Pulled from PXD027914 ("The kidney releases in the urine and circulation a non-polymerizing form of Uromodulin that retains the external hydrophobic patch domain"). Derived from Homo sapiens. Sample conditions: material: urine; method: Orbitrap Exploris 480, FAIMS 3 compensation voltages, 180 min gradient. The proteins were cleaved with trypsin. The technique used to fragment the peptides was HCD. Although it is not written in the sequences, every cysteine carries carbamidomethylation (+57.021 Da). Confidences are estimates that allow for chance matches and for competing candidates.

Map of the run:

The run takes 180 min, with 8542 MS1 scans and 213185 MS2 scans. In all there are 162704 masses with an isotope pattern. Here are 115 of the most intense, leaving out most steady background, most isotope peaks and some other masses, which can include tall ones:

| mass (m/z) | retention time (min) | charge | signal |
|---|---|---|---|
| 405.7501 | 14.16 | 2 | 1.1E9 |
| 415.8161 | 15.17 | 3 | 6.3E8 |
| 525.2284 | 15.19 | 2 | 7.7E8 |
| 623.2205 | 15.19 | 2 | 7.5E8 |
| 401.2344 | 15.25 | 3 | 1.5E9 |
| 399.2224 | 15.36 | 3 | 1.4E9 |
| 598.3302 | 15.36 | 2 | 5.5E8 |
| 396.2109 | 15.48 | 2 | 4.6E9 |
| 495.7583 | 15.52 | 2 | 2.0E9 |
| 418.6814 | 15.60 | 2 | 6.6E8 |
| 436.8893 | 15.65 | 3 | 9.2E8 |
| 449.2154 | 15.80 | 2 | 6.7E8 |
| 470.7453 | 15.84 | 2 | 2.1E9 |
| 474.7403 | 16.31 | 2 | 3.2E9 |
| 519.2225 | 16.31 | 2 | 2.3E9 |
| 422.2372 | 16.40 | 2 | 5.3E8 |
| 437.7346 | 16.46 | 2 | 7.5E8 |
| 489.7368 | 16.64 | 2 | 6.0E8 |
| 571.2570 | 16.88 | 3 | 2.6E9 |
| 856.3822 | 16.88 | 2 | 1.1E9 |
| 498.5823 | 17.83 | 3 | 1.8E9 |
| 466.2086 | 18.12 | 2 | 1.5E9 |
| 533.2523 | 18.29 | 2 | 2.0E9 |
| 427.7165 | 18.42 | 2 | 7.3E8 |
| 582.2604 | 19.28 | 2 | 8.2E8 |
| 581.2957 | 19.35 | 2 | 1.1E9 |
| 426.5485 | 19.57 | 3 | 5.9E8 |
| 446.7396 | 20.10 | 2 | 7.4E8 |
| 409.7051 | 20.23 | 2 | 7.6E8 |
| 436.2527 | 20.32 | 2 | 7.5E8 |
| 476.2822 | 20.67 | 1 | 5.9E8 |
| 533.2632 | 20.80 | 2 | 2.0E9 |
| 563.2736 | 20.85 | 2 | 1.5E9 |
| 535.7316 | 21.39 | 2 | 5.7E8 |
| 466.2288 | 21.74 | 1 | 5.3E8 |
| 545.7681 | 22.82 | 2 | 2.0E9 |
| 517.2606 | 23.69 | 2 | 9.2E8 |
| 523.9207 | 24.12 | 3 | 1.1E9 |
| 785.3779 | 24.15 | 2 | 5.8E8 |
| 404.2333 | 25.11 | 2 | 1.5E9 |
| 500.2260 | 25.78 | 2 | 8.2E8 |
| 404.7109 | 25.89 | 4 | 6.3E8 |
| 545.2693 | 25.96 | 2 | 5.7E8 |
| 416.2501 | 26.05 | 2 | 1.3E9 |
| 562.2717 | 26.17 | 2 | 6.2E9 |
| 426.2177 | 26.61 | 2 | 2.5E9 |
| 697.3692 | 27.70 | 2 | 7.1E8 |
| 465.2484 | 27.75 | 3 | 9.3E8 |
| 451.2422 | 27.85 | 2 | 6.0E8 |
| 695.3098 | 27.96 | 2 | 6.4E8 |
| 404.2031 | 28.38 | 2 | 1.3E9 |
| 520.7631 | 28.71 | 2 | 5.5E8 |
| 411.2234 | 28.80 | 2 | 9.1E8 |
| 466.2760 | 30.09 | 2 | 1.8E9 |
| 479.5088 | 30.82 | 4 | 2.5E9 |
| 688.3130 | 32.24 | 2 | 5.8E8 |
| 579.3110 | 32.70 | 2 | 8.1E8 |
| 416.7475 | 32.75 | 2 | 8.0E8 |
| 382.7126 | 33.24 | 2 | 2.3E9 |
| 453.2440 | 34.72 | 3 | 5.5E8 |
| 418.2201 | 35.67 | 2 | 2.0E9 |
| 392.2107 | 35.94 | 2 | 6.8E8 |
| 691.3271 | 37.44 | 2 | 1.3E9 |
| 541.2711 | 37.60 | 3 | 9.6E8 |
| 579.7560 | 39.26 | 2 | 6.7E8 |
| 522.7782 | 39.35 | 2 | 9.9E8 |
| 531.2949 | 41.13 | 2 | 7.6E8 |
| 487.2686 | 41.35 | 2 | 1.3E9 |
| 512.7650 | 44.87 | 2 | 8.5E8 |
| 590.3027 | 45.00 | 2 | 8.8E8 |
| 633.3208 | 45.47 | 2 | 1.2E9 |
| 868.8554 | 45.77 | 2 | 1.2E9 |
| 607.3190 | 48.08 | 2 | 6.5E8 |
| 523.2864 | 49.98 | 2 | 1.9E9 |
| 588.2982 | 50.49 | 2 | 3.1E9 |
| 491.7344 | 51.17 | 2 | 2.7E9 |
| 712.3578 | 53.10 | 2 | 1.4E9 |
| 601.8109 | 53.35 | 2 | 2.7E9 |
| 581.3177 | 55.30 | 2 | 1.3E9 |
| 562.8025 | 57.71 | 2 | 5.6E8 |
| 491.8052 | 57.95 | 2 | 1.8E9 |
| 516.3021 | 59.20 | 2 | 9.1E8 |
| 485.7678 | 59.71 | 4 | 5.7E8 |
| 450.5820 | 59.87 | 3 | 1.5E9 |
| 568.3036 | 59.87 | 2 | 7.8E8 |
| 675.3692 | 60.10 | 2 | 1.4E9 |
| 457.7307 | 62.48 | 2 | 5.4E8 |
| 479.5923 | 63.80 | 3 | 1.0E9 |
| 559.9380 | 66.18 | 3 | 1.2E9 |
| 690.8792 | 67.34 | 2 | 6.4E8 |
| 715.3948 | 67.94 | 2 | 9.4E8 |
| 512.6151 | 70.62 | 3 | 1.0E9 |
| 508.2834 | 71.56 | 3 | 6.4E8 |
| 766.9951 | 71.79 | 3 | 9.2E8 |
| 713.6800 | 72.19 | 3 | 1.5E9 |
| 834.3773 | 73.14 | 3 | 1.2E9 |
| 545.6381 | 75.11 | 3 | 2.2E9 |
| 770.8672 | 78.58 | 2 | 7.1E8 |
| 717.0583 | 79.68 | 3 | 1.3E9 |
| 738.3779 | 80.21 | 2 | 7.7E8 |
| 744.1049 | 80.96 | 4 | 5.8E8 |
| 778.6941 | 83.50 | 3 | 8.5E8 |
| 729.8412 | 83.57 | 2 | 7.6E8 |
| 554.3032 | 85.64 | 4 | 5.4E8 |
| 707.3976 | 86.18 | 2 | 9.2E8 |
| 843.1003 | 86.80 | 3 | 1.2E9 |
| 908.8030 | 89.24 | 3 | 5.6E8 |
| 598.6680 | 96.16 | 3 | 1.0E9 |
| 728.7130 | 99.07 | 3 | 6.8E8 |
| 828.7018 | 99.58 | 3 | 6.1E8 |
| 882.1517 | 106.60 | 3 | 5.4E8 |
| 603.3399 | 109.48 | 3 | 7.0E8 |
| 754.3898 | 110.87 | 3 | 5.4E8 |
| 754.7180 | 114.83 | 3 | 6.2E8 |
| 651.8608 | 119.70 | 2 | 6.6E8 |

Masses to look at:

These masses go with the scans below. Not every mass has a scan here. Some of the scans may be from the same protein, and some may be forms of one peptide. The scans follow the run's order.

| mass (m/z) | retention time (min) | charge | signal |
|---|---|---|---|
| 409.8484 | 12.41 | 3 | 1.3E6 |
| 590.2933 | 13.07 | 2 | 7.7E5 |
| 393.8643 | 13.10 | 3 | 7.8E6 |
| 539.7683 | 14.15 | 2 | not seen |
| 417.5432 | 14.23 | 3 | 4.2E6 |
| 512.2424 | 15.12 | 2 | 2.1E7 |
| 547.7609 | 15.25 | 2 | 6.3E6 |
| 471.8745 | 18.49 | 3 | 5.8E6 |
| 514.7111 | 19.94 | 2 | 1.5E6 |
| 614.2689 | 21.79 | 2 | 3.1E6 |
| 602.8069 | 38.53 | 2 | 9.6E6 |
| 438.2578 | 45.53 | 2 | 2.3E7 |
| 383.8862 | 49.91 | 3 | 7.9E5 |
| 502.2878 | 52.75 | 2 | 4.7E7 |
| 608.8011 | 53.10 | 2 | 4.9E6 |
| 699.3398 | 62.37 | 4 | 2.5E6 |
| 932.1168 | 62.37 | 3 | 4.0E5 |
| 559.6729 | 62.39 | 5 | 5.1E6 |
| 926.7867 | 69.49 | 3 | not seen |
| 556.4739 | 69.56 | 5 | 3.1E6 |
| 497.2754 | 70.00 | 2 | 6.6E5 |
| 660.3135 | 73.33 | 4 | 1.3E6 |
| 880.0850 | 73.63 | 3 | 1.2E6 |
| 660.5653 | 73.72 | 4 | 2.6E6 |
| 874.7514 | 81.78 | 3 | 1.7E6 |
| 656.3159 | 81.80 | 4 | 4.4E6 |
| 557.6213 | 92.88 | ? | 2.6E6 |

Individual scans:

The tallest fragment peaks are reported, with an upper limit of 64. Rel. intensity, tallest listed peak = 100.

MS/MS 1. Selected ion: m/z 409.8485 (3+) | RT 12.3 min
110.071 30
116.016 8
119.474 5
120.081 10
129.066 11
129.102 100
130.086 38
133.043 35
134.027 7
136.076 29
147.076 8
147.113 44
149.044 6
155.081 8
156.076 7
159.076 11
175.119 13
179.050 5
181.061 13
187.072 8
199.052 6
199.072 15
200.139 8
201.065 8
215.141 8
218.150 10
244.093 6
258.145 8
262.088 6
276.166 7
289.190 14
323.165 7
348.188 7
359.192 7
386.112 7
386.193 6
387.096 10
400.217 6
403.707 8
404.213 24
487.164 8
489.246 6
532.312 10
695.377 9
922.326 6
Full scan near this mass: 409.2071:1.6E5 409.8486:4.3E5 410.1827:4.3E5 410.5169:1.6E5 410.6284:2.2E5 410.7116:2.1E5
Top hit: QDCEYKDAAK
ID confidence: 99%
Competing matches: nothing close
From: Kininogen-1 (KNG1, P01042)
Fragment assignments: 147.113 = y1, 218.150 = y2, 289.190 = y3, 404.213 = y4, 532.312 = y5, 695.377 = y6, 348.188 = y6(2+), 244.093 = b2, 129.102 = y1-H2O, 130.086 = y1-NH3, 200.139 = y2-H2O, 258.145 = y5-NH3(2+), 403.707 = y7-H2O(2+), 386.112 = b3-H2O, 387.096 = b3-NH3, 922.326 = b7-NH3, 133.043 = Imm-C(cam), 136.076 = Imm-Y

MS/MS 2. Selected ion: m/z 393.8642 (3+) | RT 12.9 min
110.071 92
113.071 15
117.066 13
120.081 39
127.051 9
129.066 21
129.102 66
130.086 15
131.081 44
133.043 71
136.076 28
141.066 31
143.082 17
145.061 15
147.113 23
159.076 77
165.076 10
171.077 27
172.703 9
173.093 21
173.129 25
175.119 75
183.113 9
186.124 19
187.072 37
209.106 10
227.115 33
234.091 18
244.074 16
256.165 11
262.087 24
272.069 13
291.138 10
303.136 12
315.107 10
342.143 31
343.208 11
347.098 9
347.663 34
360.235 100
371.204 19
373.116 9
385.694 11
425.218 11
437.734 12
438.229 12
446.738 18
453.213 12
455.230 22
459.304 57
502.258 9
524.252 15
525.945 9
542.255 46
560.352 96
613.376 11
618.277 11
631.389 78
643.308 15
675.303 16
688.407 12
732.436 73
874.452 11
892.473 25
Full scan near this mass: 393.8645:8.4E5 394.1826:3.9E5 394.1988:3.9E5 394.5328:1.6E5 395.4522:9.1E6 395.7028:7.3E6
Top hit: TGECTATVGKR
ID confidence: 99%
Competing matches: nothing close
From: Kininogen-1 (KNG1, P01042)
Fragment assignments: 175.119 = y1, 360.235 = y3, 459.304 = y4, 560.352 = y5, 631.389 = y6, 732.436 = y7, 892.473 = y8, 446.738 = y8(2+), 159.076 = b2, 343.208 = y3-NH3, 613.376 = y6-H2O, 874.452 = y8-H2O, 437.734 = y8-H2O(2+), 438.229 = y8-NH3(2+), 502.258 = y9-H2O(2+), 141.066 = b2-H2O, 131.081 = a2, 173.093 = internal TA, 186.124 = internal GK, 187.072 = internal GE, 234.091 = internal CT-CO, 244.074 = internal CT-H2O, 262.087 = internal CT, 133.043 = Imm-C(cam)

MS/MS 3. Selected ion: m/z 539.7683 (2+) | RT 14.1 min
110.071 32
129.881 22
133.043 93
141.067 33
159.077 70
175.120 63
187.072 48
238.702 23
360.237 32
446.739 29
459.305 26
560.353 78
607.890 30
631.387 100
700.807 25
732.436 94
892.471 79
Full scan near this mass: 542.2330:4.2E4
Compared with scan 2, the neutral mass is about 101.05 Da lighter. Shared peaks include scan 2's y1, y3, y4, y5, y6, y7, y8 and y8(2+).
Top hit: GECTATVGKR
ID confidence: 99%
Competing matches: nothing close
From: Kininogen-1 (KNG1, P01042)
Fragment assignments: 175.120 = y1, 360.237 = y3, 459.305 = y4, 560.353 = y5, 631.387 = y6, 732.436 = y7, 892.471 = y8, 446.739 = y8(2+), 187.072 = b2, 159.077 = a2, 133.043 = Imm-C(cam)

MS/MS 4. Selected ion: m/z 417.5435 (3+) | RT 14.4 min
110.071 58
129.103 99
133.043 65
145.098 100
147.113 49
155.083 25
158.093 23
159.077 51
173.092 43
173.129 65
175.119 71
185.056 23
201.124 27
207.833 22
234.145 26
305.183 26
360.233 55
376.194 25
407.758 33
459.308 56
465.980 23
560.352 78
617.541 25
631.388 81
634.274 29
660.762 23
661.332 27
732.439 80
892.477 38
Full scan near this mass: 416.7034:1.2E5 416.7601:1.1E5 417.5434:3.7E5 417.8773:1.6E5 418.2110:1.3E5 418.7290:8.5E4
Against scan 2, this peptide measures about 71.04 Da heavier. The peaks in common include scan 2's y1, y3, y4, y5, y6, y7 and y8.
Top hit: ATGECTATVGKR
ID confidence: 99%
Competing matches: nothing close
From: Kininogen-1 (KNG1, P01042)
Fragment assignments: 175.119 = y1, 360.233 = y3, 459.308 = y4, 560.352 = y5, 631.388 = y6, 732.439 = y7, 892.477 = y8, 173.092 = b2, 158.093 = y1-NH3, 155.083 = b2-H2O, 145.098 = a2, 159.077 = internal TG, 173.129 = internal TV-CO, 201.124 = internal TV, 133.043 = Imm-C(cam)

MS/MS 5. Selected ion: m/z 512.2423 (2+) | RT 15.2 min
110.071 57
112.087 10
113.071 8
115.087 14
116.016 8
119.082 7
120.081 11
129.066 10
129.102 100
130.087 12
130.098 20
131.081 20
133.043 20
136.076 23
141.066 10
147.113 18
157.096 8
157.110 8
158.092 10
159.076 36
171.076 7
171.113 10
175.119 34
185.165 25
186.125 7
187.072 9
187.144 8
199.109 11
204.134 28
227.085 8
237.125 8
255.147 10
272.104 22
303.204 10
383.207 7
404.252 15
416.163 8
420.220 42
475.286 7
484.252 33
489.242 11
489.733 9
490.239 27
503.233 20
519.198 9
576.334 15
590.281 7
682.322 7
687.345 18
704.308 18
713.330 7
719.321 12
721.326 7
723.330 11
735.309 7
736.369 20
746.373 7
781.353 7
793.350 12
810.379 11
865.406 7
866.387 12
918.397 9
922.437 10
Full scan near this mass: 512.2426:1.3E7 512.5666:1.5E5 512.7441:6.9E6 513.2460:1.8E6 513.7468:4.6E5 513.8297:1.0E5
Relative to scan 2, this peptide measures about 156.10 Da lighter. The peaks in common include that scan's b2. Moved by the same mass: that scan's y3 to 204.134 (y2 here), y4 to 303.204 (y3 here), y5 to 404.252 (y4 here), y6 to 475.286 (y5 here), y7 to 576.334 (y6 here).
Top hit: TGECTATVGK
ID confidence: 99%
Competing matches: nothing close
From: Kininogen-1 (KNG1, P01042)
Fragment assignments: 147.113 = y1, 204.134 = y2, 303.204 = y3, 404.252 = y4, 475.286 = y5, 576.334 = y6, 736.369 = y7, 865.406 = y8, 922.437 = y9, 159.076 = b2, 129.102 = y1-H2O, 130.087 = y1-NH3, 186.125 = y2-H2O, 141.066 = b2-H2O, 131.081 = a2, 503.233 = parent-H2O(2+), 133.043 = Imm-C(cam)

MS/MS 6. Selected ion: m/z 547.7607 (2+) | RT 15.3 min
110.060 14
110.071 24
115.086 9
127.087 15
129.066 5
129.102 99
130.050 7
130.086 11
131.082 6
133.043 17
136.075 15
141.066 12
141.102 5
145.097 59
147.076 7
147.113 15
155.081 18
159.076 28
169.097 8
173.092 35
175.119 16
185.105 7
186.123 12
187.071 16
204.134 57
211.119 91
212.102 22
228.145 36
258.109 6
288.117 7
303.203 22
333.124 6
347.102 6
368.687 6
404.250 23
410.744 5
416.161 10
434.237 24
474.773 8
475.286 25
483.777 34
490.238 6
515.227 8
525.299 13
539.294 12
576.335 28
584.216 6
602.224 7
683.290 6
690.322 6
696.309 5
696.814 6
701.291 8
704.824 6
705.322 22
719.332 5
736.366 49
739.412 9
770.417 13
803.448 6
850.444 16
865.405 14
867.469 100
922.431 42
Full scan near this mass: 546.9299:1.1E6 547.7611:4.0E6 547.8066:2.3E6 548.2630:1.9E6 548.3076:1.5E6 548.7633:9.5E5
Relative to scan 5, this peptide measures about 71.04 Da heavier. Recurring here: scan 5's y2, y3, y4, y5, y6, y7, y8 and y9.
Top hit: ATGECTATVGK
ID confidence: 99%
Competing matches: nothing close
From: Kininogen-1 (KNG1, P01042)
Fragment assignments: 147.113 = y1, 204.134 = y2, 303.203 = y3, 404.250 = y4, 475.286 = y5, 576.335 = y6, 736.366 = y7, 368.687 = y7(2+), 865.405 = y8, 922.431 = y9, 173.092 = b2, 129.102 = y1-H2O, 130.086 = y1-NH3, 186.123 = y2-H2O, 719.332 = y7-NH3, 155.081 = b2-H2O, 212.102 = b3-H2O, 602.224 = b6-H2O, 145.097 = a2, 288.117 = internal TGE, 333.124 = internal CTA, 347.102 = internal GEC, 133.043 = Imm-C(cam)

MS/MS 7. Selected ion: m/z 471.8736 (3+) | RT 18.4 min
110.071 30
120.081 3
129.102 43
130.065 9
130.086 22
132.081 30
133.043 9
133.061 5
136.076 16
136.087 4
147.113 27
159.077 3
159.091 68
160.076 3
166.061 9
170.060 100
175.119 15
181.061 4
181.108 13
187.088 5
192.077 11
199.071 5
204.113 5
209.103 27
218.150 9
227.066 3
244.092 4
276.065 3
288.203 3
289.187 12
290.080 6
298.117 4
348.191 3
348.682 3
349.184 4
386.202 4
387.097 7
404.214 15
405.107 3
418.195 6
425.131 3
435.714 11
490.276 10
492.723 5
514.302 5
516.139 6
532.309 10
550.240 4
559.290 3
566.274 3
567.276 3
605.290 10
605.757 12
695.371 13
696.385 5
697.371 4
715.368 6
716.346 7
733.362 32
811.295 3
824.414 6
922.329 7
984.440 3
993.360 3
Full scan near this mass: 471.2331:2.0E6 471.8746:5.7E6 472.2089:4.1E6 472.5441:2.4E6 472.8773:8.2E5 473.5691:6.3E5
Relative to scan 1, this peptide measures about 186.08 Da heavier. Recurring here: scan 1's y1, y2, y3, y4, y5, y6 and y6(2+).
Top hit: WQDCEYKDAAK
ID confidence: 99%
Competing matches: nothing close
From: Kininogen-1 (KNG1, P01042)
Fragment assignments: 147.113 = y1, 218.150 = y2, 289.187 = y3, 404.214 = y4, 532.309 = y5, 695.371 = y6, 348.191 = y6(2+), 824.414 = y7, 984.440 = y8, 492.723 = y8(2+), 550.240 = y9(2+), 129.102 = y1-H2O, 130.086 = y1-NH3, 386.202 = y4-H2O, 514.302 = y5-H2O, 605.757 = y10-NH3(2+), 298.117 = b2-NH3, 387.097 = internal DCE-H2O, 405.107 = internal DCE, 133.043 = Imm-C(cam), 136.076 = Imm-Y, 159.091 = Imm-W

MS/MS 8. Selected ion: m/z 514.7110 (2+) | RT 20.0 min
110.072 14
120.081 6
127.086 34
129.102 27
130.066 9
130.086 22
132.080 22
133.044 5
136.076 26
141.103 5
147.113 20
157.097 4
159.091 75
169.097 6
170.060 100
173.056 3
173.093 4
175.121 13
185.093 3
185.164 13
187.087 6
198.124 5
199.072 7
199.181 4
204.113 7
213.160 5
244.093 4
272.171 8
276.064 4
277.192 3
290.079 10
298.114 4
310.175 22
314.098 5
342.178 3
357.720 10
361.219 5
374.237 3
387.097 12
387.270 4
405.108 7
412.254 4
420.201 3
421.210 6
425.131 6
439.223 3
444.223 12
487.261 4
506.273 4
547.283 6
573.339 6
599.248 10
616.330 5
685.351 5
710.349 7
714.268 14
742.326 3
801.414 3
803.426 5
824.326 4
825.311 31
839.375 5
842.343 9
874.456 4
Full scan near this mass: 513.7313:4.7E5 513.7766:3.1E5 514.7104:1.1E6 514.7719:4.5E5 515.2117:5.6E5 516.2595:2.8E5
Compared with scan 7, this peptide measures about 385.19 Da lighter. Shared peaks include scan 7's y1. Shifted by that mass: that scan's y6 to 310.175 (y2 here), y7 to 439.223 (y3 here), y8 to 599.248 (y4 here).
Top hit: WQDCEYK
ID confidence: 99%
Competing matches: nothing close
From: Kininogen-1 (KNG1, P01042)
Fragment assignments: 147.113 = y1, 310.175 = y2, 439.223 = y3, 599.248 = y4, 714.268 = y5, 842.343 = y6, 129.102 = y1-H2O, 130.086 = y1-NH3, 421.210 = y3-H2O, 824.326 = y6-H2O, 825.311 = y6-NH3, 298.114 = b2-NH3, 387.097 = internal DCE-H2O, 405.108 = internal DCE, 133.044 = Imm-C(cam), 136.076 = Imm-Y, 159.091 = Imm-W

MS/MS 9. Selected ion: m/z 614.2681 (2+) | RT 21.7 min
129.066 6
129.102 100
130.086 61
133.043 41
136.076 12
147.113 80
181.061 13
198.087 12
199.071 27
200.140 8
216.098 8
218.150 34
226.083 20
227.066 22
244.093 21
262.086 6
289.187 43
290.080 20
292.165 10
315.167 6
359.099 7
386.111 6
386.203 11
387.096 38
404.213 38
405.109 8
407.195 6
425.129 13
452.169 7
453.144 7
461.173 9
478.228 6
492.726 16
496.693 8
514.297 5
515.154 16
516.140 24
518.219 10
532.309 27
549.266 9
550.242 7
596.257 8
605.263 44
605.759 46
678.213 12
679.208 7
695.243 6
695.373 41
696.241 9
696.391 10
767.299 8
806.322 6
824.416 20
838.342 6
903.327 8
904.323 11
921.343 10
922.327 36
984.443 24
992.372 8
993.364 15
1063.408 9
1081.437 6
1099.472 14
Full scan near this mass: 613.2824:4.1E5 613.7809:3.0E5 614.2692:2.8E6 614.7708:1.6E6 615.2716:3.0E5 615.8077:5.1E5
The same neutral mass as scan 1, at another charge, but 9 min later. Recurring here: that scan's b2, y1, y2, y3, y4, y5 and y6.
Top hit: QDCEYKDAAK
ID confidence: 99%
Competing matches: nothing close
From: Kininogen-1 (KNG1, P01042)
Fragment assignments: 147.113 = y1, 218.150 = y2, 289.187 = y3, 404.213 = y4, 532.309 = y5, 695.373 = y6, 824.416 = y7, 984.443 = y8, 492.726 = y8(2+), 1099.472 = y9, 550.242 = y9(2+), 244.093 = b2, 1081.437 = b9, 129.102 = y1-H2O, 130.086 = y1-NH3, 200.140 = y2-H2O, 386.203 = y4-H2O, 514.297 = y5-H2O, 226.083 = b2-H2O, 227.066 = b2-NH3, 386.111 = b3-H2O, 387.096 = b3-NH3, 515.154 = b4-H2O, 516.140 = b4-NH3, 678.213 = b5-H2O, 679.208 = b5-NH3, 806.322 = b6-H2O, 921.343 = b7-H2O, 922.327 = b7-NH3, 461.173 = b7-H2O(2+), 992.372 = b8-H2O, 993.364 = b8-NH3, 496.693 = b8-H2O(2+), 1063.408 = b9-H2O, 216.098 = a2, 605.263 = parent-H2O(2+), 605.759 = parent-NH3(2+), 262.086 = internal CE-CO, 290.080 = internal CE, 292.165 = internal YK, 315.167 = internal KDA, 405.109 = internal DCE, 407.195 = internal YKD, 453.144 = internal CEY, 478.228 = internal YKDA, 133.043 = Imm-C(cam), 136.076 = Imm-Y

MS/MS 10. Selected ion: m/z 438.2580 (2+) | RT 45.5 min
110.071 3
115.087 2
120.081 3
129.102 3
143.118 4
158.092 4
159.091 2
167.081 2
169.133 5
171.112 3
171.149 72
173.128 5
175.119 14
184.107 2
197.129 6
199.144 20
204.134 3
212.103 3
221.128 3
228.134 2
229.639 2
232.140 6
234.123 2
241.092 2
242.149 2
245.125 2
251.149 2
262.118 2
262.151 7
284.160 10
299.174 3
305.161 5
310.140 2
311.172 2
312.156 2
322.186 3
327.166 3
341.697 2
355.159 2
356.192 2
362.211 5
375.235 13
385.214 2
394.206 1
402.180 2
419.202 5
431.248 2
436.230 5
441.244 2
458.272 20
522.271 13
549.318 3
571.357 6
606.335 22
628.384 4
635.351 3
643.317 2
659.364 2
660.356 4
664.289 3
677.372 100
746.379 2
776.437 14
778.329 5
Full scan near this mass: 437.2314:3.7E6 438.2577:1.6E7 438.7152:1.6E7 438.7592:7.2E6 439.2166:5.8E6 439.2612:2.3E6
Top hit: VVAGLNFR
ID confidence: 99%
Competing matches: nothing close
From: Kininogen-1 (KNG1, P01042)
Fragment assignments: 175.119 = y1, 322.186 = y2, 436.230 = y3, 549.318 = y4, 606.335 = y5, 677.372 = y6, 776.437 = y7, 199.144 = b2, 158.092 = y1-NH3, 305.161 = y2-NH3, 419.202 = y3-NH3, 171.149 = a2, 143.118 = internal VA-CO, 171.112 = internal VA, 228.134 = internal LN, 234.123 = internal NF-CO, 242.149 = internal AGL, 262.118 = internal NF, 356.192 = internal AGLN, 120.081 = Imm-F

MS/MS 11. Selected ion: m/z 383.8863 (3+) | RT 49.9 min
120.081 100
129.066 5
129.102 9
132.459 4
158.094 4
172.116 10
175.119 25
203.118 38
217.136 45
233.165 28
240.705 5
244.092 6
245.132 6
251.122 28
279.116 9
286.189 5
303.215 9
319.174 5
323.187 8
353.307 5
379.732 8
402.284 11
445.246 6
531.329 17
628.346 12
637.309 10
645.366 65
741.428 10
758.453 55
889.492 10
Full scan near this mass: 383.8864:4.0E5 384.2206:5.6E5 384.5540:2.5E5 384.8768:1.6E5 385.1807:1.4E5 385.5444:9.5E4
Top hit: LFMLNEVKR
ID confidence: 99%
Competing matches: nothing close
From: Kininogen-1 (KNG1, P01042)
Fragment assignments: 175.119 = y1, 303.215 = y2, 402.284 = y3, 531.329 = y4, 645.366 = y5, 323.187 = y5(2+), 758.453 = y6, 379.732 = y6(2+), 889.492 = y7, 445.246 = y7(2+), 158.094 = y1-NH3, 286.189 = y2-NH3, 628.346 = y5-NH3, 741.428 = y6-NH3, 233.165 = a2, 217.136 = internal ML-CO, 244.092 = internal NE, 245.132 = internal ML, 251.122 = internal FM-CO, 279.116 = internal FM, 120.081 = Imm-F

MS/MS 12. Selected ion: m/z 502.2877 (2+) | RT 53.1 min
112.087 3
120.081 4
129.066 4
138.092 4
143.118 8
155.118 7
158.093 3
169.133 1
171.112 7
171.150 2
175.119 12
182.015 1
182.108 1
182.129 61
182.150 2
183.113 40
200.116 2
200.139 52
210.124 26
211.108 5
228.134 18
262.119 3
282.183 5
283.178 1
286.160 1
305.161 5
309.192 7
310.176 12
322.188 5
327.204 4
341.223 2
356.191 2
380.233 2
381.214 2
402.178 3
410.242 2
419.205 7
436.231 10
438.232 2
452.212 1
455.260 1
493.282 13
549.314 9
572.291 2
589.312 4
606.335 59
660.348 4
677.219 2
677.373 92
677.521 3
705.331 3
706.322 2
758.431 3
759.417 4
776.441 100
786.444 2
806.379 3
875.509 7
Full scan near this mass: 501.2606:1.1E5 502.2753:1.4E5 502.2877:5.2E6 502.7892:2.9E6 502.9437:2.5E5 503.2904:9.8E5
Compared with scan 10, the neutral mass is about 128.06 Da heavier. The peaks in common include scan 10's y1, y2, y3, y4, y5, y6 and y7. Shifted by that mass: scan 10's b2 to 327.204 (b3 here).
Top hit: QVVAGLNFR
ID confidence: 99%
Competing matches: nothing close
From: Kininogen-1 (KNG1, P01042)
Fragment assignments: 175.119 = y1, 322.188 = y2, 436.231 = y3, 549.314 = y4, 606.335 = y5, 677.373 = y6, 776.441 = y7, 875.509 = y8, 228.134 = b2, 327.204 = b3, 455.260 = b5, 158.093 = y1-NH3, 305.161 = y2-NH3, 419.205 = y3-NH3, 589.312 = y5-NH3, 660.348 = y6-NH3, 759.417 = y7-NH3, 210.124 = b2-H2O, 211.108 = b2-NH3, 309.192 = b3-H2O, 310.176 = b3-NH3, 380.233 = b4-H2O, 381.214 = b4-NH3, 438.232 = b5-NH3, 200.139 = a2, 493.282 = parent-H2O(2+), 129.066 = internal AG, 143.118 = internal VA-CO, 171.112 = internal VA, 262.119 = internal NF, 356.191 = internal AGLN, 112.087 = Imm-R-NH3, 120.081 = Imm-F

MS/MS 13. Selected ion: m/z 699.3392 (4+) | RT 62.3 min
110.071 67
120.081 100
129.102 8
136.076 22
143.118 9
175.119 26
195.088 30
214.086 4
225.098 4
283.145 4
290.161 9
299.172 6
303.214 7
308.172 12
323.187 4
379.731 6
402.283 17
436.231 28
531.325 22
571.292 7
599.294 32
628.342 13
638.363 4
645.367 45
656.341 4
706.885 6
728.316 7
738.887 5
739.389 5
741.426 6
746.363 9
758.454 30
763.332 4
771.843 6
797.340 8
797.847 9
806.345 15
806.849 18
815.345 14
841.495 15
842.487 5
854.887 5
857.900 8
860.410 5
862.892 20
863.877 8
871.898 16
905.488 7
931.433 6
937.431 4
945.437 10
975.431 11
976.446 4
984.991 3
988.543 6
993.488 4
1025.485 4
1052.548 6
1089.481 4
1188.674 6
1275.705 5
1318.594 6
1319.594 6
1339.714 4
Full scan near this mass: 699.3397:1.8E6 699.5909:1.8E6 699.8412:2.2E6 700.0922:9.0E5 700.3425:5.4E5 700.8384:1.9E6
Compared with scan 11, this peptide measures about 1644.69 Da heavier. The peaks in common include scan 11's y1, y2, y3, y4, y5, y5(2+), y6 and y6(2+).
Top hit: HGIQYFNN[Deamidated]NTQHSSLFM[Oxidation]LNEVKR
ID confidence: 85%
Competing matches: HGIQYFNNN[Deamidated]TQHSSLFM[Oxidation]LNEVKR (10%); HGIQYFN[Deamidated]NNTQHSSLFM[Oxidation]LNEVKR (5%)
These differ only in where the modification sits.
From: Kininogen-1 (KNG1, P01042)
Fragment assignments under the best match: 175.119 = y1, 303.214 = y2, 402.283 = y3, 531.325 = y4, 645.367 = y5, 323.187 = y5(2+), 758.454 = y6, 379.731 = y6(2+), 905.488 = y7, 1052.548 = y8, 1339.714 = y11, 738.887 = y12(2+), 195.088 = b2, 308.172 = b3, 436.231 = b4, 599.294 = b5, 746.363 = b6, 860.410 = b7, 975.431 = b8, 1089.481 = b9, 1318.594 = b11, 728.316 = b12(2+), 771.843 = b13(2+), 871.898 = b15(2+), 945.437 = b16(2+), 628.342 = y5-NH3, 741.426 = y6-NH3, 841.495 = y7-CH4SO, 1188.674 = y10-CH4SO, 1275.705 = y11-CH4SO, 706.885 = y12-CH4SO(2+), 290.161 = b3-H2O, 763.332 = b13-NH3(2+), 806.345 = b14-H2O(2+), 806.849 = b14-NH3(2+), 862.892 = b15-H2O(2+), 225.098 = internal HS, 299.172 = internal GIQ, 110.071 = Imm-H, 120.081 = Imm-F, 136.076 = Imm-Y, 739.389 = y12(2+) M+1, 1319.594 = b11 M+1

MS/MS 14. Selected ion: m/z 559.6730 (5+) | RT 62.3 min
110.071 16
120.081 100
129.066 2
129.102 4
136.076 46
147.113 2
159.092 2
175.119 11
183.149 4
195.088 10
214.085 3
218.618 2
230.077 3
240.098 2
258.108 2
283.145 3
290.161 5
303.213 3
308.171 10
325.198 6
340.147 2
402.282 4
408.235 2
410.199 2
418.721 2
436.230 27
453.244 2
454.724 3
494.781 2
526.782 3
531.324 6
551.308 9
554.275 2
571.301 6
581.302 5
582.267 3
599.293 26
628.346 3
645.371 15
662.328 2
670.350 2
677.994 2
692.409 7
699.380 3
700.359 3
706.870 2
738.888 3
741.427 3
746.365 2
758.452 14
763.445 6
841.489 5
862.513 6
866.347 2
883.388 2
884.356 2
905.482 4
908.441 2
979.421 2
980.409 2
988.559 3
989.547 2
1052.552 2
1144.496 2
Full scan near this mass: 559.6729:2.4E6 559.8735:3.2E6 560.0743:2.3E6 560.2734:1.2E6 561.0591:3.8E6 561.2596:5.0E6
Top hit: HGIQYFNN[Deamidated]NTQHSSLFM[Oxidation]LNEVKR
ID confidence: 30%
Competing matches: HGIQYFNNN[Deamidated]TQHSSLFM[Oxidation]LNEVKR (30%); HGIQYFN[Deamidated]NNTQHSSLFM[Oxidation]LNEVKR (25%); HGIQYFNNNTQ[Deamidated]HSSLFM[Oxidation]LNEVKR (5%)
From: Kininogen-1 (KNG1, P01042)
Fragment assignments under the best match: 175.119 = y1, 303.213 = y2, 402.282 = y3, 531.324 = y4, 645.371 = y5, 758.452 = y6, 905.482 = y7, 453.244 = y7(2+), 1052.552 = y8, 526.782 = y8(2+), 670.350 = y11(2+), 738.888 = y12(2+), 195.088 = b2, 308.171 = b3, 436.230 = b4, 218.618 = b4(2+), 599.293 = b5, 746.365 = b6, 628.346 = y5-NH3, 741.427 = y6-NH3, 841.489 = y7-CH4SO, 988.559 = y8-CH4SO, 494.781 = y8-CH4SO(2+), 290.161 = b3-H2O, 582.267 = b5-NH3, 408.235 = a4, 571.301 = a5, 230.077 = internal NN[Deamidated], 110.071 = Imm-H, 120.081 = Imm-F, 136.076 = Imm-Y

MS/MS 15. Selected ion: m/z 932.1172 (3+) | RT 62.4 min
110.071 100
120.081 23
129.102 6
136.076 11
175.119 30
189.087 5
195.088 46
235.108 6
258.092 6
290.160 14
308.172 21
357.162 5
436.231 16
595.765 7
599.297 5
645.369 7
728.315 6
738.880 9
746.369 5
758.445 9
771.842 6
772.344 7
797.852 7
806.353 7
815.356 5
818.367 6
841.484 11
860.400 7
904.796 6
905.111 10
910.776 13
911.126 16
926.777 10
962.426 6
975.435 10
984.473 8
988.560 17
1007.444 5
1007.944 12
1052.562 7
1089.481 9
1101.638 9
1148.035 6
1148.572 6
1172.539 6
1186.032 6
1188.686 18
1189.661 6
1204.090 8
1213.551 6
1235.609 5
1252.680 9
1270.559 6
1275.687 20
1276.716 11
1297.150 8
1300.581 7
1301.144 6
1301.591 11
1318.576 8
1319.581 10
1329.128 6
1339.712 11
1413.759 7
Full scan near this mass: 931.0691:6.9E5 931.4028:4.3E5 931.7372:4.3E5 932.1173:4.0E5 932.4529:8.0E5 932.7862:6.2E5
Same neutral mass as scan 13, at another charge and at about the same time. The peaks in common include that scan's b12(2+), b13(2+), y1, y5, y6, y8, y11 and y12(2+).
Top hit: HGIQYFNN[Deamidated]NTQHSSLFM[Oxidation]LNEVKR
ID confidence: 85%
Competing matches: HGIQYFN[Deamidated]NNTQHSSLFM[Oxidation]LNEVKR (10%); HGIQYFNNN[Deamidated]TQHSSLFM[Oxidation]LNEVKR (5%)
These differ only in where the modification sits.
From: Kininogen-1 (KNG1, P01042)
Fragment assignments under the best match: 175.119 = y1, 645.369 = y5, 758.445 = y6, 1052.562 = y8, 1252.680 = y10, 1339.712 = y11, 738.880 = y12(2+), 1329.128 = y22(2+), 195.088 = b2, 308.172 = b3, 436.231 = b4, 599.297 = b5, 746.369 = b6, 860.400 = b7, 975.435 = b8, 1089.481 = b9, 595.765 = b10(2+), 1318.576 = b11, 728.315 = b12(2+), 771.842 = b13(2+), 815.356 = b14(2+), 988.560 = y8-CH4SO, 1101.638 = y9-CH4SO, 1297.150 = y22-CH4SO(2+), 290.160 = b3-H2O, 1300.581 = b11-H2O, 806.353 = b14-H2O(2+), 1301.591 = b22-H2O(2+), 110.071 = Imm-H, 120.081 = Imm-F, 136.076 = Imm-Y, 772.344 = b13(2+) M+1, 1319.581 = b11 M+1

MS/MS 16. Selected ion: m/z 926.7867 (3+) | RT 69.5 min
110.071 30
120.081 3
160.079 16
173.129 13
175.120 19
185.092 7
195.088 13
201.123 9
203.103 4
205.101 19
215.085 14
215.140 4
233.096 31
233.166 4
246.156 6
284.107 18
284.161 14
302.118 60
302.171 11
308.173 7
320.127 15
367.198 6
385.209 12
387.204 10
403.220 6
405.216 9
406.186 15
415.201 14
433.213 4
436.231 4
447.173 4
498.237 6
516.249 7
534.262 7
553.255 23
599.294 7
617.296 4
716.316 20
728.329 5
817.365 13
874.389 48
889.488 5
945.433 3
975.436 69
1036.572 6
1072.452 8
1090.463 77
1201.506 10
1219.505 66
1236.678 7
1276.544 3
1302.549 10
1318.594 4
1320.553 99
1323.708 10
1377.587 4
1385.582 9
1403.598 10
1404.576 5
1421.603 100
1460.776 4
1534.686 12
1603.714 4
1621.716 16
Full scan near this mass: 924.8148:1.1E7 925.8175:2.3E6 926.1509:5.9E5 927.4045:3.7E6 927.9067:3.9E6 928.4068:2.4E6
Compared with scan 13, the neutral mass is about 15.99 Da lighter. The peaks in common include that scan's b3, b4, b5, b8, b11, b12(2+), b16(2+) and y1. Moved by the same mass: that scan's y7 to 889.488, y8 to 1036.572, y11 to 1323.708.
Top hit: HGIQYFNN[Deamidated]NTQHSSLFMLNEVKR
ID confidence: 85%
Competing matches: HGIQYFN[Deamidated]NNTQHSSLFMLNEVKR (15%)
These differ only in where the modification sits.
From: Kininogen-1 (KNG1, P01042)
Fragment assignments under the best match: 175.120 = y1, 889.488 = y7, 1036.572 = y8, 1236.678 = y10, 1323.708 = y11, 1460.776 = y12, 195.088 = b2, 308.173 = b3, 436.231 = b4, 599.294 = b5, 975.436 = b8, 1318.594 = b11, 728.329 = b12(2+), 945.433 = b16(2+), 1072.452 = b9-NH3, 110.071 = Imm-H, 120.081 = Imm-F

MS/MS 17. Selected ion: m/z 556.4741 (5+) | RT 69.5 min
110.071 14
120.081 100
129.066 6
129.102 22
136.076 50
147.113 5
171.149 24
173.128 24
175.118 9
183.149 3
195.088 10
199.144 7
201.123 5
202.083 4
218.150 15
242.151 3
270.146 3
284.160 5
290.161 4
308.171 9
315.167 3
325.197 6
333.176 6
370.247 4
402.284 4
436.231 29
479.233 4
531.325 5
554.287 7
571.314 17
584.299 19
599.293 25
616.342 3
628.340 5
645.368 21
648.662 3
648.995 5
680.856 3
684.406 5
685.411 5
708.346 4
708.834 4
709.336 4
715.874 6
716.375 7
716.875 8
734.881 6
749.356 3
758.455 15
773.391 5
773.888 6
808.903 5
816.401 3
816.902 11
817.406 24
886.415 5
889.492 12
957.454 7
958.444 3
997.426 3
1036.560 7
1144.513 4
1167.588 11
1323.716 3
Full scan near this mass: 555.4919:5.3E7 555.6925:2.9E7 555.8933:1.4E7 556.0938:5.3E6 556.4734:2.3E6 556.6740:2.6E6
Top hit: HGIQYFNN[Deamidated]NTQHSSLFMLNEVKR
ID confidence: 30%
Competing matches: HGIQYFNNN[Deamidated]TQHSSLFMLNEVKR (25%); HGIQYFN[Deamidated]NNTQHSSLFMLNEVKR (25%); HGIQYFNNNTQ[Deamidated]HSSLFMLNEVKR (5%)
From: Kininogen-1 (KNG1, P01042)
Fragment assignments under the best match: 175.118 = y1, 402.284 = y3, 531.325 = y4, 645.368 = y5, 758.455 = y6, 889.492 = y7, 1036.560 = y8, 1323.716 = y11, 195.088 = b2, 308.171 = b3, 436.231 = b4, 599.293 = b5, 628.340 = y5-NH3, 290.161 = b3-H2O, 173.128 = internal SL-CO, 201.123 = internal SL, 242.151 = internal IQ, 479.233 = internal SLFM, 110.071 = Imm-H, 120.081 = Imm-F, 136.076 = Imm-Y

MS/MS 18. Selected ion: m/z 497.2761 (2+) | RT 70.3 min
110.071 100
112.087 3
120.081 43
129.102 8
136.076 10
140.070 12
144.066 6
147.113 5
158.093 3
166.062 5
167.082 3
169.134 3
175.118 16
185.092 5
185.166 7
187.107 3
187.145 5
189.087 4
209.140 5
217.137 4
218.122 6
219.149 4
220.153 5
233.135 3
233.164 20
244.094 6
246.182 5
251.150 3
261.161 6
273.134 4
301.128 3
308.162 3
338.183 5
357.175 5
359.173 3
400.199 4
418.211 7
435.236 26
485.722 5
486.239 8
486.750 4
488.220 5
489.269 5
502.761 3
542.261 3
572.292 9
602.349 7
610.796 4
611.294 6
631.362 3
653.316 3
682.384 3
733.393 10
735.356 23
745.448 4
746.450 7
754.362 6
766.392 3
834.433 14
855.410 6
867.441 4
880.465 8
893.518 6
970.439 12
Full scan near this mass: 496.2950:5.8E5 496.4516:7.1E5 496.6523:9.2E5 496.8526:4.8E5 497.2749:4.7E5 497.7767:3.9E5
Relative to scan 11, the neutral mass is about 156.10 Da lighter. Shifted by that mass: scan 11's y2 to 147.113 (y1 here), y3 to 246.182 (y2 here), y5 to 489.269 (y4 here), y6 to 602.349 (y5 here), y7 to 733.393 (y6 here).
Top hit: LFMLNEVK
ID confidence: 90%
Competing matches: nothing close
From: Kininogen-1 (KNG1, P01042)
Fragment assignments: 147.113 = y1, 246.182 = y2, 489.269 = y4, 602.349 = y5, 733.393 = y6, 880.465 = y7, 261.161 = b2, 129.102 = y1-H2O, 233.164 = a2, 488.220 = internal MLNE, 120.081 = Imm-F

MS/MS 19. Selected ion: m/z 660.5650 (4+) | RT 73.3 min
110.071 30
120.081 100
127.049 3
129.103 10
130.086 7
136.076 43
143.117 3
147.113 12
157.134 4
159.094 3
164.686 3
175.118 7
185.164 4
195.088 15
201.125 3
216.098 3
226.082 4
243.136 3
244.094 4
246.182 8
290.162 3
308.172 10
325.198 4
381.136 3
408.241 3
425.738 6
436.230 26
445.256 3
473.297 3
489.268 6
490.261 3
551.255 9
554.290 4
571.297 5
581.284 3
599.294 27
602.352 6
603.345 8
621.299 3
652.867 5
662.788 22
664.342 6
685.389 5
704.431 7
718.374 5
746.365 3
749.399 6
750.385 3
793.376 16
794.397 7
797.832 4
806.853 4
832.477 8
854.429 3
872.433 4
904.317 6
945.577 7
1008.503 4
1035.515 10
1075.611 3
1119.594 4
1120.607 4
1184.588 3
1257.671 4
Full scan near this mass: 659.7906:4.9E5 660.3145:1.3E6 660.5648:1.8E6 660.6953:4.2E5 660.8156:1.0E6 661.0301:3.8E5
Top hit: HGIQYFNNN[Deamidated]TQHSSLFM[Oxidation]LNEVK via the M+1 peak
ID confidence: 25%
Competing matches: HGIQYFNN[Deamidated]NTQHSSLFM[Oxidation]LNEVK via the M+1 peak (25%); HGIQYFN[Deamidated]NNTQHSSLFM[Oxidation]LNEVK via the M+1 peak (20%); HGIQYFNNNTQ[Deamidated]HSSLFM[Oxidation]LNEVK via the M+1 peak (5%); none of these (25%)
From: Kininogen-1 (KNG1, P01042)
Fragment assignments under the best match: 147.113 = y1, 246.182 = y2, 489.268 = y4, 602.352 = y5, 195.088 = b2, 308.172 = b3, 436.230 = b4, 599.294 = b5, 746.365 = b6, 129.103 = y1-H2O, 130.086 = y1-NH3, 685.389 = y6-CH4SO, 290.162 = b3-H2O, 581.284 = b5-H2O, 571.297 = a5, 201.125 = internal SL, 216.098 = internal NE-CO, 226.082 = internal NE-H2O, 244.094 = internal NE, 110.071 = Imm-H, 120.081 = Imm-F, 136.076 = Imm-Y

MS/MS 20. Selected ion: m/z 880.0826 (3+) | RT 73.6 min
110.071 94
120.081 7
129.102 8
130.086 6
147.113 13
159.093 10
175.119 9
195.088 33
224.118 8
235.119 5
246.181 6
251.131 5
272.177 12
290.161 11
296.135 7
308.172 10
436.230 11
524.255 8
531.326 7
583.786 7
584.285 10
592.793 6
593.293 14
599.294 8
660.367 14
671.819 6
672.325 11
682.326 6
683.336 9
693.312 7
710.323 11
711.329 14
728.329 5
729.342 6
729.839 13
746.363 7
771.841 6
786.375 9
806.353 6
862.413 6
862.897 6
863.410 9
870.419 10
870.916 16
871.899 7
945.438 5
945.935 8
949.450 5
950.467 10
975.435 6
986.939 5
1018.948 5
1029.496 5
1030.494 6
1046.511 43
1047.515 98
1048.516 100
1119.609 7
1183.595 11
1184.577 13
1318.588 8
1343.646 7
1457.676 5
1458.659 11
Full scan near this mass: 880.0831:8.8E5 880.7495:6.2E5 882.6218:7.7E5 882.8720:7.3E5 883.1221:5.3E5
Against scan 13, the neutral mass is about 156.10 Da lighter. Recurring here: that scan's b5, b6, b8, b11, b12(2+), b13(2+), b15(2+) and b16(2+). Moved by the same mass: scan 13's y2 to 147.113 (y1 here), y3 to 246.181 (y2 here), y11 to 1183.595 (y10 here).
Top hit: HGIQYFNN[Deamidated]NTQHSSLFM[Oxidation]LNEVK
ID confidence: 65%
Competing matches: HGIQYFN[Deamidated]NNTQHSSLFM[Oxidation]LNEVK (30%)
These differ only in where the modification sits.
From: Kininogen-1 (KNG1, P01042)
Fragment assignments under the best match: 147.113 = y1, 246.181 = y2, 1183.595 = y10, 195.088 = b2, 308.172 = b3, 436.230 = b4, 599.294 = b5, 746.363 = b6, 975.435 = b8, 1318.588 = b11, 728.329 = b12(2+), 771.841 = b13(2+), 871.899 = b15(2+), 945.438 = b16(2+), 1018.948 = b17(2+), 129.102 = y1-H2O, 130.086 = y1-NH3, 1119.609 = y10-CH4SO, 290.161 = b3-H2O, 729.342 = b6-NH3, 806.353 = b14-H2O(2+), 862.897 = b15-H2O(2+), 110.071 = Imm-H, 120.081 = Imm-F, 945.935 = b16(2+) M+1

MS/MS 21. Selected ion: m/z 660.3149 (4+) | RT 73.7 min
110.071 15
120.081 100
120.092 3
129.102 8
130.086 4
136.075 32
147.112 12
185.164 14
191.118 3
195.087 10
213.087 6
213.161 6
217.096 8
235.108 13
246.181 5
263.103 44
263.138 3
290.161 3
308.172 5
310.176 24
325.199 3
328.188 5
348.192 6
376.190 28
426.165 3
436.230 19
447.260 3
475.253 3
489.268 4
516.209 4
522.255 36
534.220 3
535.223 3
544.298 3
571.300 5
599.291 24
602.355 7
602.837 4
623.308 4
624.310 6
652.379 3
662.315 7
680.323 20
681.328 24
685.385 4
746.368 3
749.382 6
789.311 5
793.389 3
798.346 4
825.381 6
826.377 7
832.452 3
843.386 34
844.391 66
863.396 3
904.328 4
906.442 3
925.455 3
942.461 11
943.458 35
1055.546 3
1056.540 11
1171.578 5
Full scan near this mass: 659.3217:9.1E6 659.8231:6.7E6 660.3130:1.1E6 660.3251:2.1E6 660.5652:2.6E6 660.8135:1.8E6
Top hit: HGIQYFN[Deamidated]NNTQHSSLFM[Oxidation]LNEVK
ID confidence: 35%
Competing matches: HGIQYFNNN[Deamidated]TQHSSLFM[Oxidation]LNEVK (25%); HGIQYFNN[Deamidated]NTQHSSLFM[Oxidation]LNEVK (20%); HGIQYFNNNTQ[Deamidated]HSSLFM[Oxidation]LNEVK (10%)
From: Kininogen-1 (KNG1, P01042)
Fragment assignments under the best match: 147.112 = y1, 246.181 = y2, 489.268 = y4, 602.355 = y5, 749.382 = y6, 195.087 = b2, 308.172 = b3, 436.230 = b4, 599.291 = b5, 746.368 = b6, 798.346 = b20(3+), 129.102 = y1-H2O, 130.086 = y1-NH3, 685.385 = y6-CH4SO, 832.452 = y7-CH4SO, 290.161 = b3-H2O, 843.386 = b7-H2O, 863.396 = b15-NH3(2+), 571.300 = a5, 348.192 = internal SLF, 426.165 = internal YFN[Deamidated], 110.071 = Imm-H, 120.081 = Imm-F, 136.075 = Imm-Y

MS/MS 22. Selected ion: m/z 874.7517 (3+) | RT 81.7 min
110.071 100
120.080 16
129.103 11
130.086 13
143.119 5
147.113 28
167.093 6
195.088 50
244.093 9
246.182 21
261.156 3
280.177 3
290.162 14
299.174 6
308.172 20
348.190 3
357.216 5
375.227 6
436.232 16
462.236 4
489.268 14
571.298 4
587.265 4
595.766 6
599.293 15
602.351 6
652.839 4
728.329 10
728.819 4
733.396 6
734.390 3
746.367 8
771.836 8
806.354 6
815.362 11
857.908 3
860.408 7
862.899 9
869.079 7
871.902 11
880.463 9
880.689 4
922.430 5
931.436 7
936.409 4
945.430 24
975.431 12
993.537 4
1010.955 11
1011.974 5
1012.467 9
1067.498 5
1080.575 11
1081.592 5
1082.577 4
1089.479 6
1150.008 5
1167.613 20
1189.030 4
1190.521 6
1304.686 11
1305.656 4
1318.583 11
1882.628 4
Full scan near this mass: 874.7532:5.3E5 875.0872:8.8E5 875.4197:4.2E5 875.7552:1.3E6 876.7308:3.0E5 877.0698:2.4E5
Relative to scan 16, the neutral mass is about 156.10 Da lighter. The peaks in common include that scan's b2, b3, b4, b5, b8, b11, b12(2+) and b16(2+). Moved by the same mass: scan 16's y7 to 733.396 (y6 here), y8 to 880.463 (y7 here), y10 to 1080.575 (y9 here), y11 to 1167.613 (y10 here), y12 to 1304.686 (y11 here).
Top hit: HGIQYFNN[Deamidated]NTQHSSLFMLNEVK
ID confidence: 95%
Competing matches: nothing close
From: Kininogen-1 (KNG1, P01042)
Fragment assignments: 147.113 = y1, 246.182 = y2, 375.227 = y3, 489.268 = y4, 602.351 = y5, 733.396 = y6, 880.463 = y7, 993.537 = y8, 1080.575 = y9, 1167.613 = y10, 1304.686 = y11, 652.839 = y11(2+), 1012.467 = y17(2+), 195.088 = b2, 308.172 = b3, 436.232 = b4, 599.293 = b5, 746.367 = b6, 860.408 = b7, 975.431 = b8, 1089.479 = b9, 1190.521 = b10, 595.766 = b10(2+), 1318.583 = b11, 728.329 = b12(2+), 771.836 = b13(2+), 815.362 = b14(2+), 871.902 = b15(2+), 945.430 = b16(2+), 1010.955 = b17(2+), 1067.498 = b18(2+), 1189.030 = b20(2+), 129.103 = y1-H2O, 130.086 = y1-NH3, 357.216 = y3-H2O, 290.162 = b3-H2O, 806.354 = b14-H2O(2+), 862.899 = b15-H2O(2+), 167.093 = a2, 280.177 = a3, 571.298 = a5, 869.079 = parent-NH3(3+), 244.093 = internal NE, 299.174 = internal GIQ, 348.190 = internal SLF, 462.236 = internal GIQY, 110.071 = Imm-H, 120.080 = Imm-F

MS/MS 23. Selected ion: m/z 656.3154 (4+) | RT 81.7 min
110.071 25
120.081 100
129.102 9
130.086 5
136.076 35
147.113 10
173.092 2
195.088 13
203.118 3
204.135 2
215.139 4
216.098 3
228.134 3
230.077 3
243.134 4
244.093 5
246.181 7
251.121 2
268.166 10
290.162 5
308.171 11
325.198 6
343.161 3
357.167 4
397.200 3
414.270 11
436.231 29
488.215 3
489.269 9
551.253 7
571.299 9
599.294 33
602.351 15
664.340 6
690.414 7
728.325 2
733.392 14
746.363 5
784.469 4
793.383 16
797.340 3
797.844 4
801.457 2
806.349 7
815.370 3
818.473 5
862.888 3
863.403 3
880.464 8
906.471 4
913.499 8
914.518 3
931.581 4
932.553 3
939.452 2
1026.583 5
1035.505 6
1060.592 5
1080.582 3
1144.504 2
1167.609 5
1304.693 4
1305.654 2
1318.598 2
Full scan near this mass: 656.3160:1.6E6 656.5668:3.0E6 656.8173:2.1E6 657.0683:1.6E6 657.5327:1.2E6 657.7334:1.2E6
Top hit: HGIQYFNN[Deamidated]NTQHSSLFMLNEVK
ID confidence: 45%
Competing matches: HGIQYFN[Deamidated]NNTQHSSLFMLNEVK (30%); HGIQYFNNN[Deamidated]TQHSSLFMLNEVK (20%)
These differ only in where the modification sits.
From: Kininogen-1 (KNG1, P01042)
Fragment assignments under the best match: 147.113 = y1, 246.181 = y2, 489.269 = y4, 602.351 = y5, 733.392 = y6, 880.464 = y7, 1080.582 = y9, 1167.609 = y10, 195.088 = b2, 308.171 = b3, 436.231 = b4, 599.294 = b5, 746.363 = b6, 488.215 = b8(2+), 728.325 = b12(2+), 129.102 = y1-H2O, 130.086 = y1-NH3, 290.162 = b3-H2O, 806.349 = b14-H2O(2+), 862.888 = b15-H2O(2+), 571.299 = a5, 216.098 = internal NT, 228.134 = internal LN, 230.077 = internal NN[Deamidated], 244.093 = internal NE, 343.161 = internal NEV, 110.071 = Imm-H, 120.081 = Imm-F, 136.076 = Imm-Y

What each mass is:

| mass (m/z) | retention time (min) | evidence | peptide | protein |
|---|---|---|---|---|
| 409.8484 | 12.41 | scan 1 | QDCEYKDAAK | KNG1 |
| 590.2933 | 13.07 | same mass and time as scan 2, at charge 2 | TGECTATVGKR | KNG1 |
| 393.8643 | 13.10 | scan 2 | TGECTATVGKR | KNG1 |
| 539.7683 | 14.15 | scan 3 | GECTATVGKR | KNG1 |
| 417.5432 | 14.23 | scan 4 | ATGECTATVGKR | KNG1 |
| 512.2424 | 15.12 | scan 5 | TGECTATVGK | KNG1 |
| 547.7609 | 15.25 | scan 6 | ATGECTATVGK | KNG1 |
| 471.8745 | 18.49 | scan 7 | WQDCEYKDAAK | KNG1 |
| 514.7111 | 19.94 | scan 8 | WQDCEYK | KNG1 |
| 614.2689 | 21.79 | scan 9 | QDCEYKDAAK | KNG1 |
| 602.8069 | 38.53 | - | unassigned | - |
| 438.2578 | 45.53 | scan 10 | VVAGLNFR | KNG1 |
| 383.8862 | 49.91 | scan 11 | LFMLNEVKR | KNG1 |
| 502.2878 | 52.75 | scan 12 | QVVAGLNFR | KNG1 |
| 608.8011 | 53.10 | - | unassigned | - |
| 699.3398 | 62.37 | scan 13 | HGIQYFNN[Deamidated]NTQHSSLFM[Oxidation]LNEVKR (site uncertain) | KNG1 |
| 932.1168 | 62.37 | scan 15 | HGIQYFNN[Deamidated]NTQHSSLFM[Oxidation]LNEVKR (site uncertain) | KNG1 |
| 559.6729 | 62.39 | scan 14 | HGIQYFNN[Deamidated]NTQHSSLFM[Oxidation]LNEVKR (uncertain) | KNG1 |
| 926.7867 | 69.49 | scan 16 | HGIQYFNN[Deamidated]NTQHSSLFMLNEVKR (site uncertain) | KNG1 |
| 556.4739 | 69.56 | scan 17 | HGIQYFNN[Deamidated]NTQHSSLFMLNEVKR (uncertain) | KNG1 |
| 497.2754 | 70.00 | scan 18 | LFMLNEVK | KNG1 |
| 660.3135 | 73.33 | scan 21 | HGIQYFN[Deamidated]NNTQHSSLFM[Oxidation]LNEVK (uncertain) | KNG1 |
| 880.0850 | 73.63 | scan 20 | HGIQYFNN[Deamidated]NTQHSSLFM[Oxidation]LNEVK (site uncertain) | KNG1 |
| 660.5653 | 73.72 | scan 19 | HGIQYFNNN[Deamidated]TQHSSLFM[Oxidation]LNEVK via the M+1 peak (uncertain) | KNG1 |
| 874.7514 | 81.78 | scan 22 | HGIQYFNN[Deamidated]NTQHSSLFMLNEVK | KNG1 |
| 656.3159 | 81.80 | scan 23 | HGIQYFNN[Deamidated]NTQHSSLFMLNEVK (site uncertain) | KNG1 |
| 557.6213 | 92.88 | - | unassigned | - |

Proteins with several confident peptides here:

- Scans 1, 2, 3, 4, 5, 6, 7, 8, 9, 10, 11, 12, 13, 14, 15, 16, 17, 18, 19, 20, 21, 22 and 23: 14 peptides of Kininogen-1 (KNG1, P01042). These scans cover residues 91-101, 103-114, 162-184 and 188-196 of its 644 residues.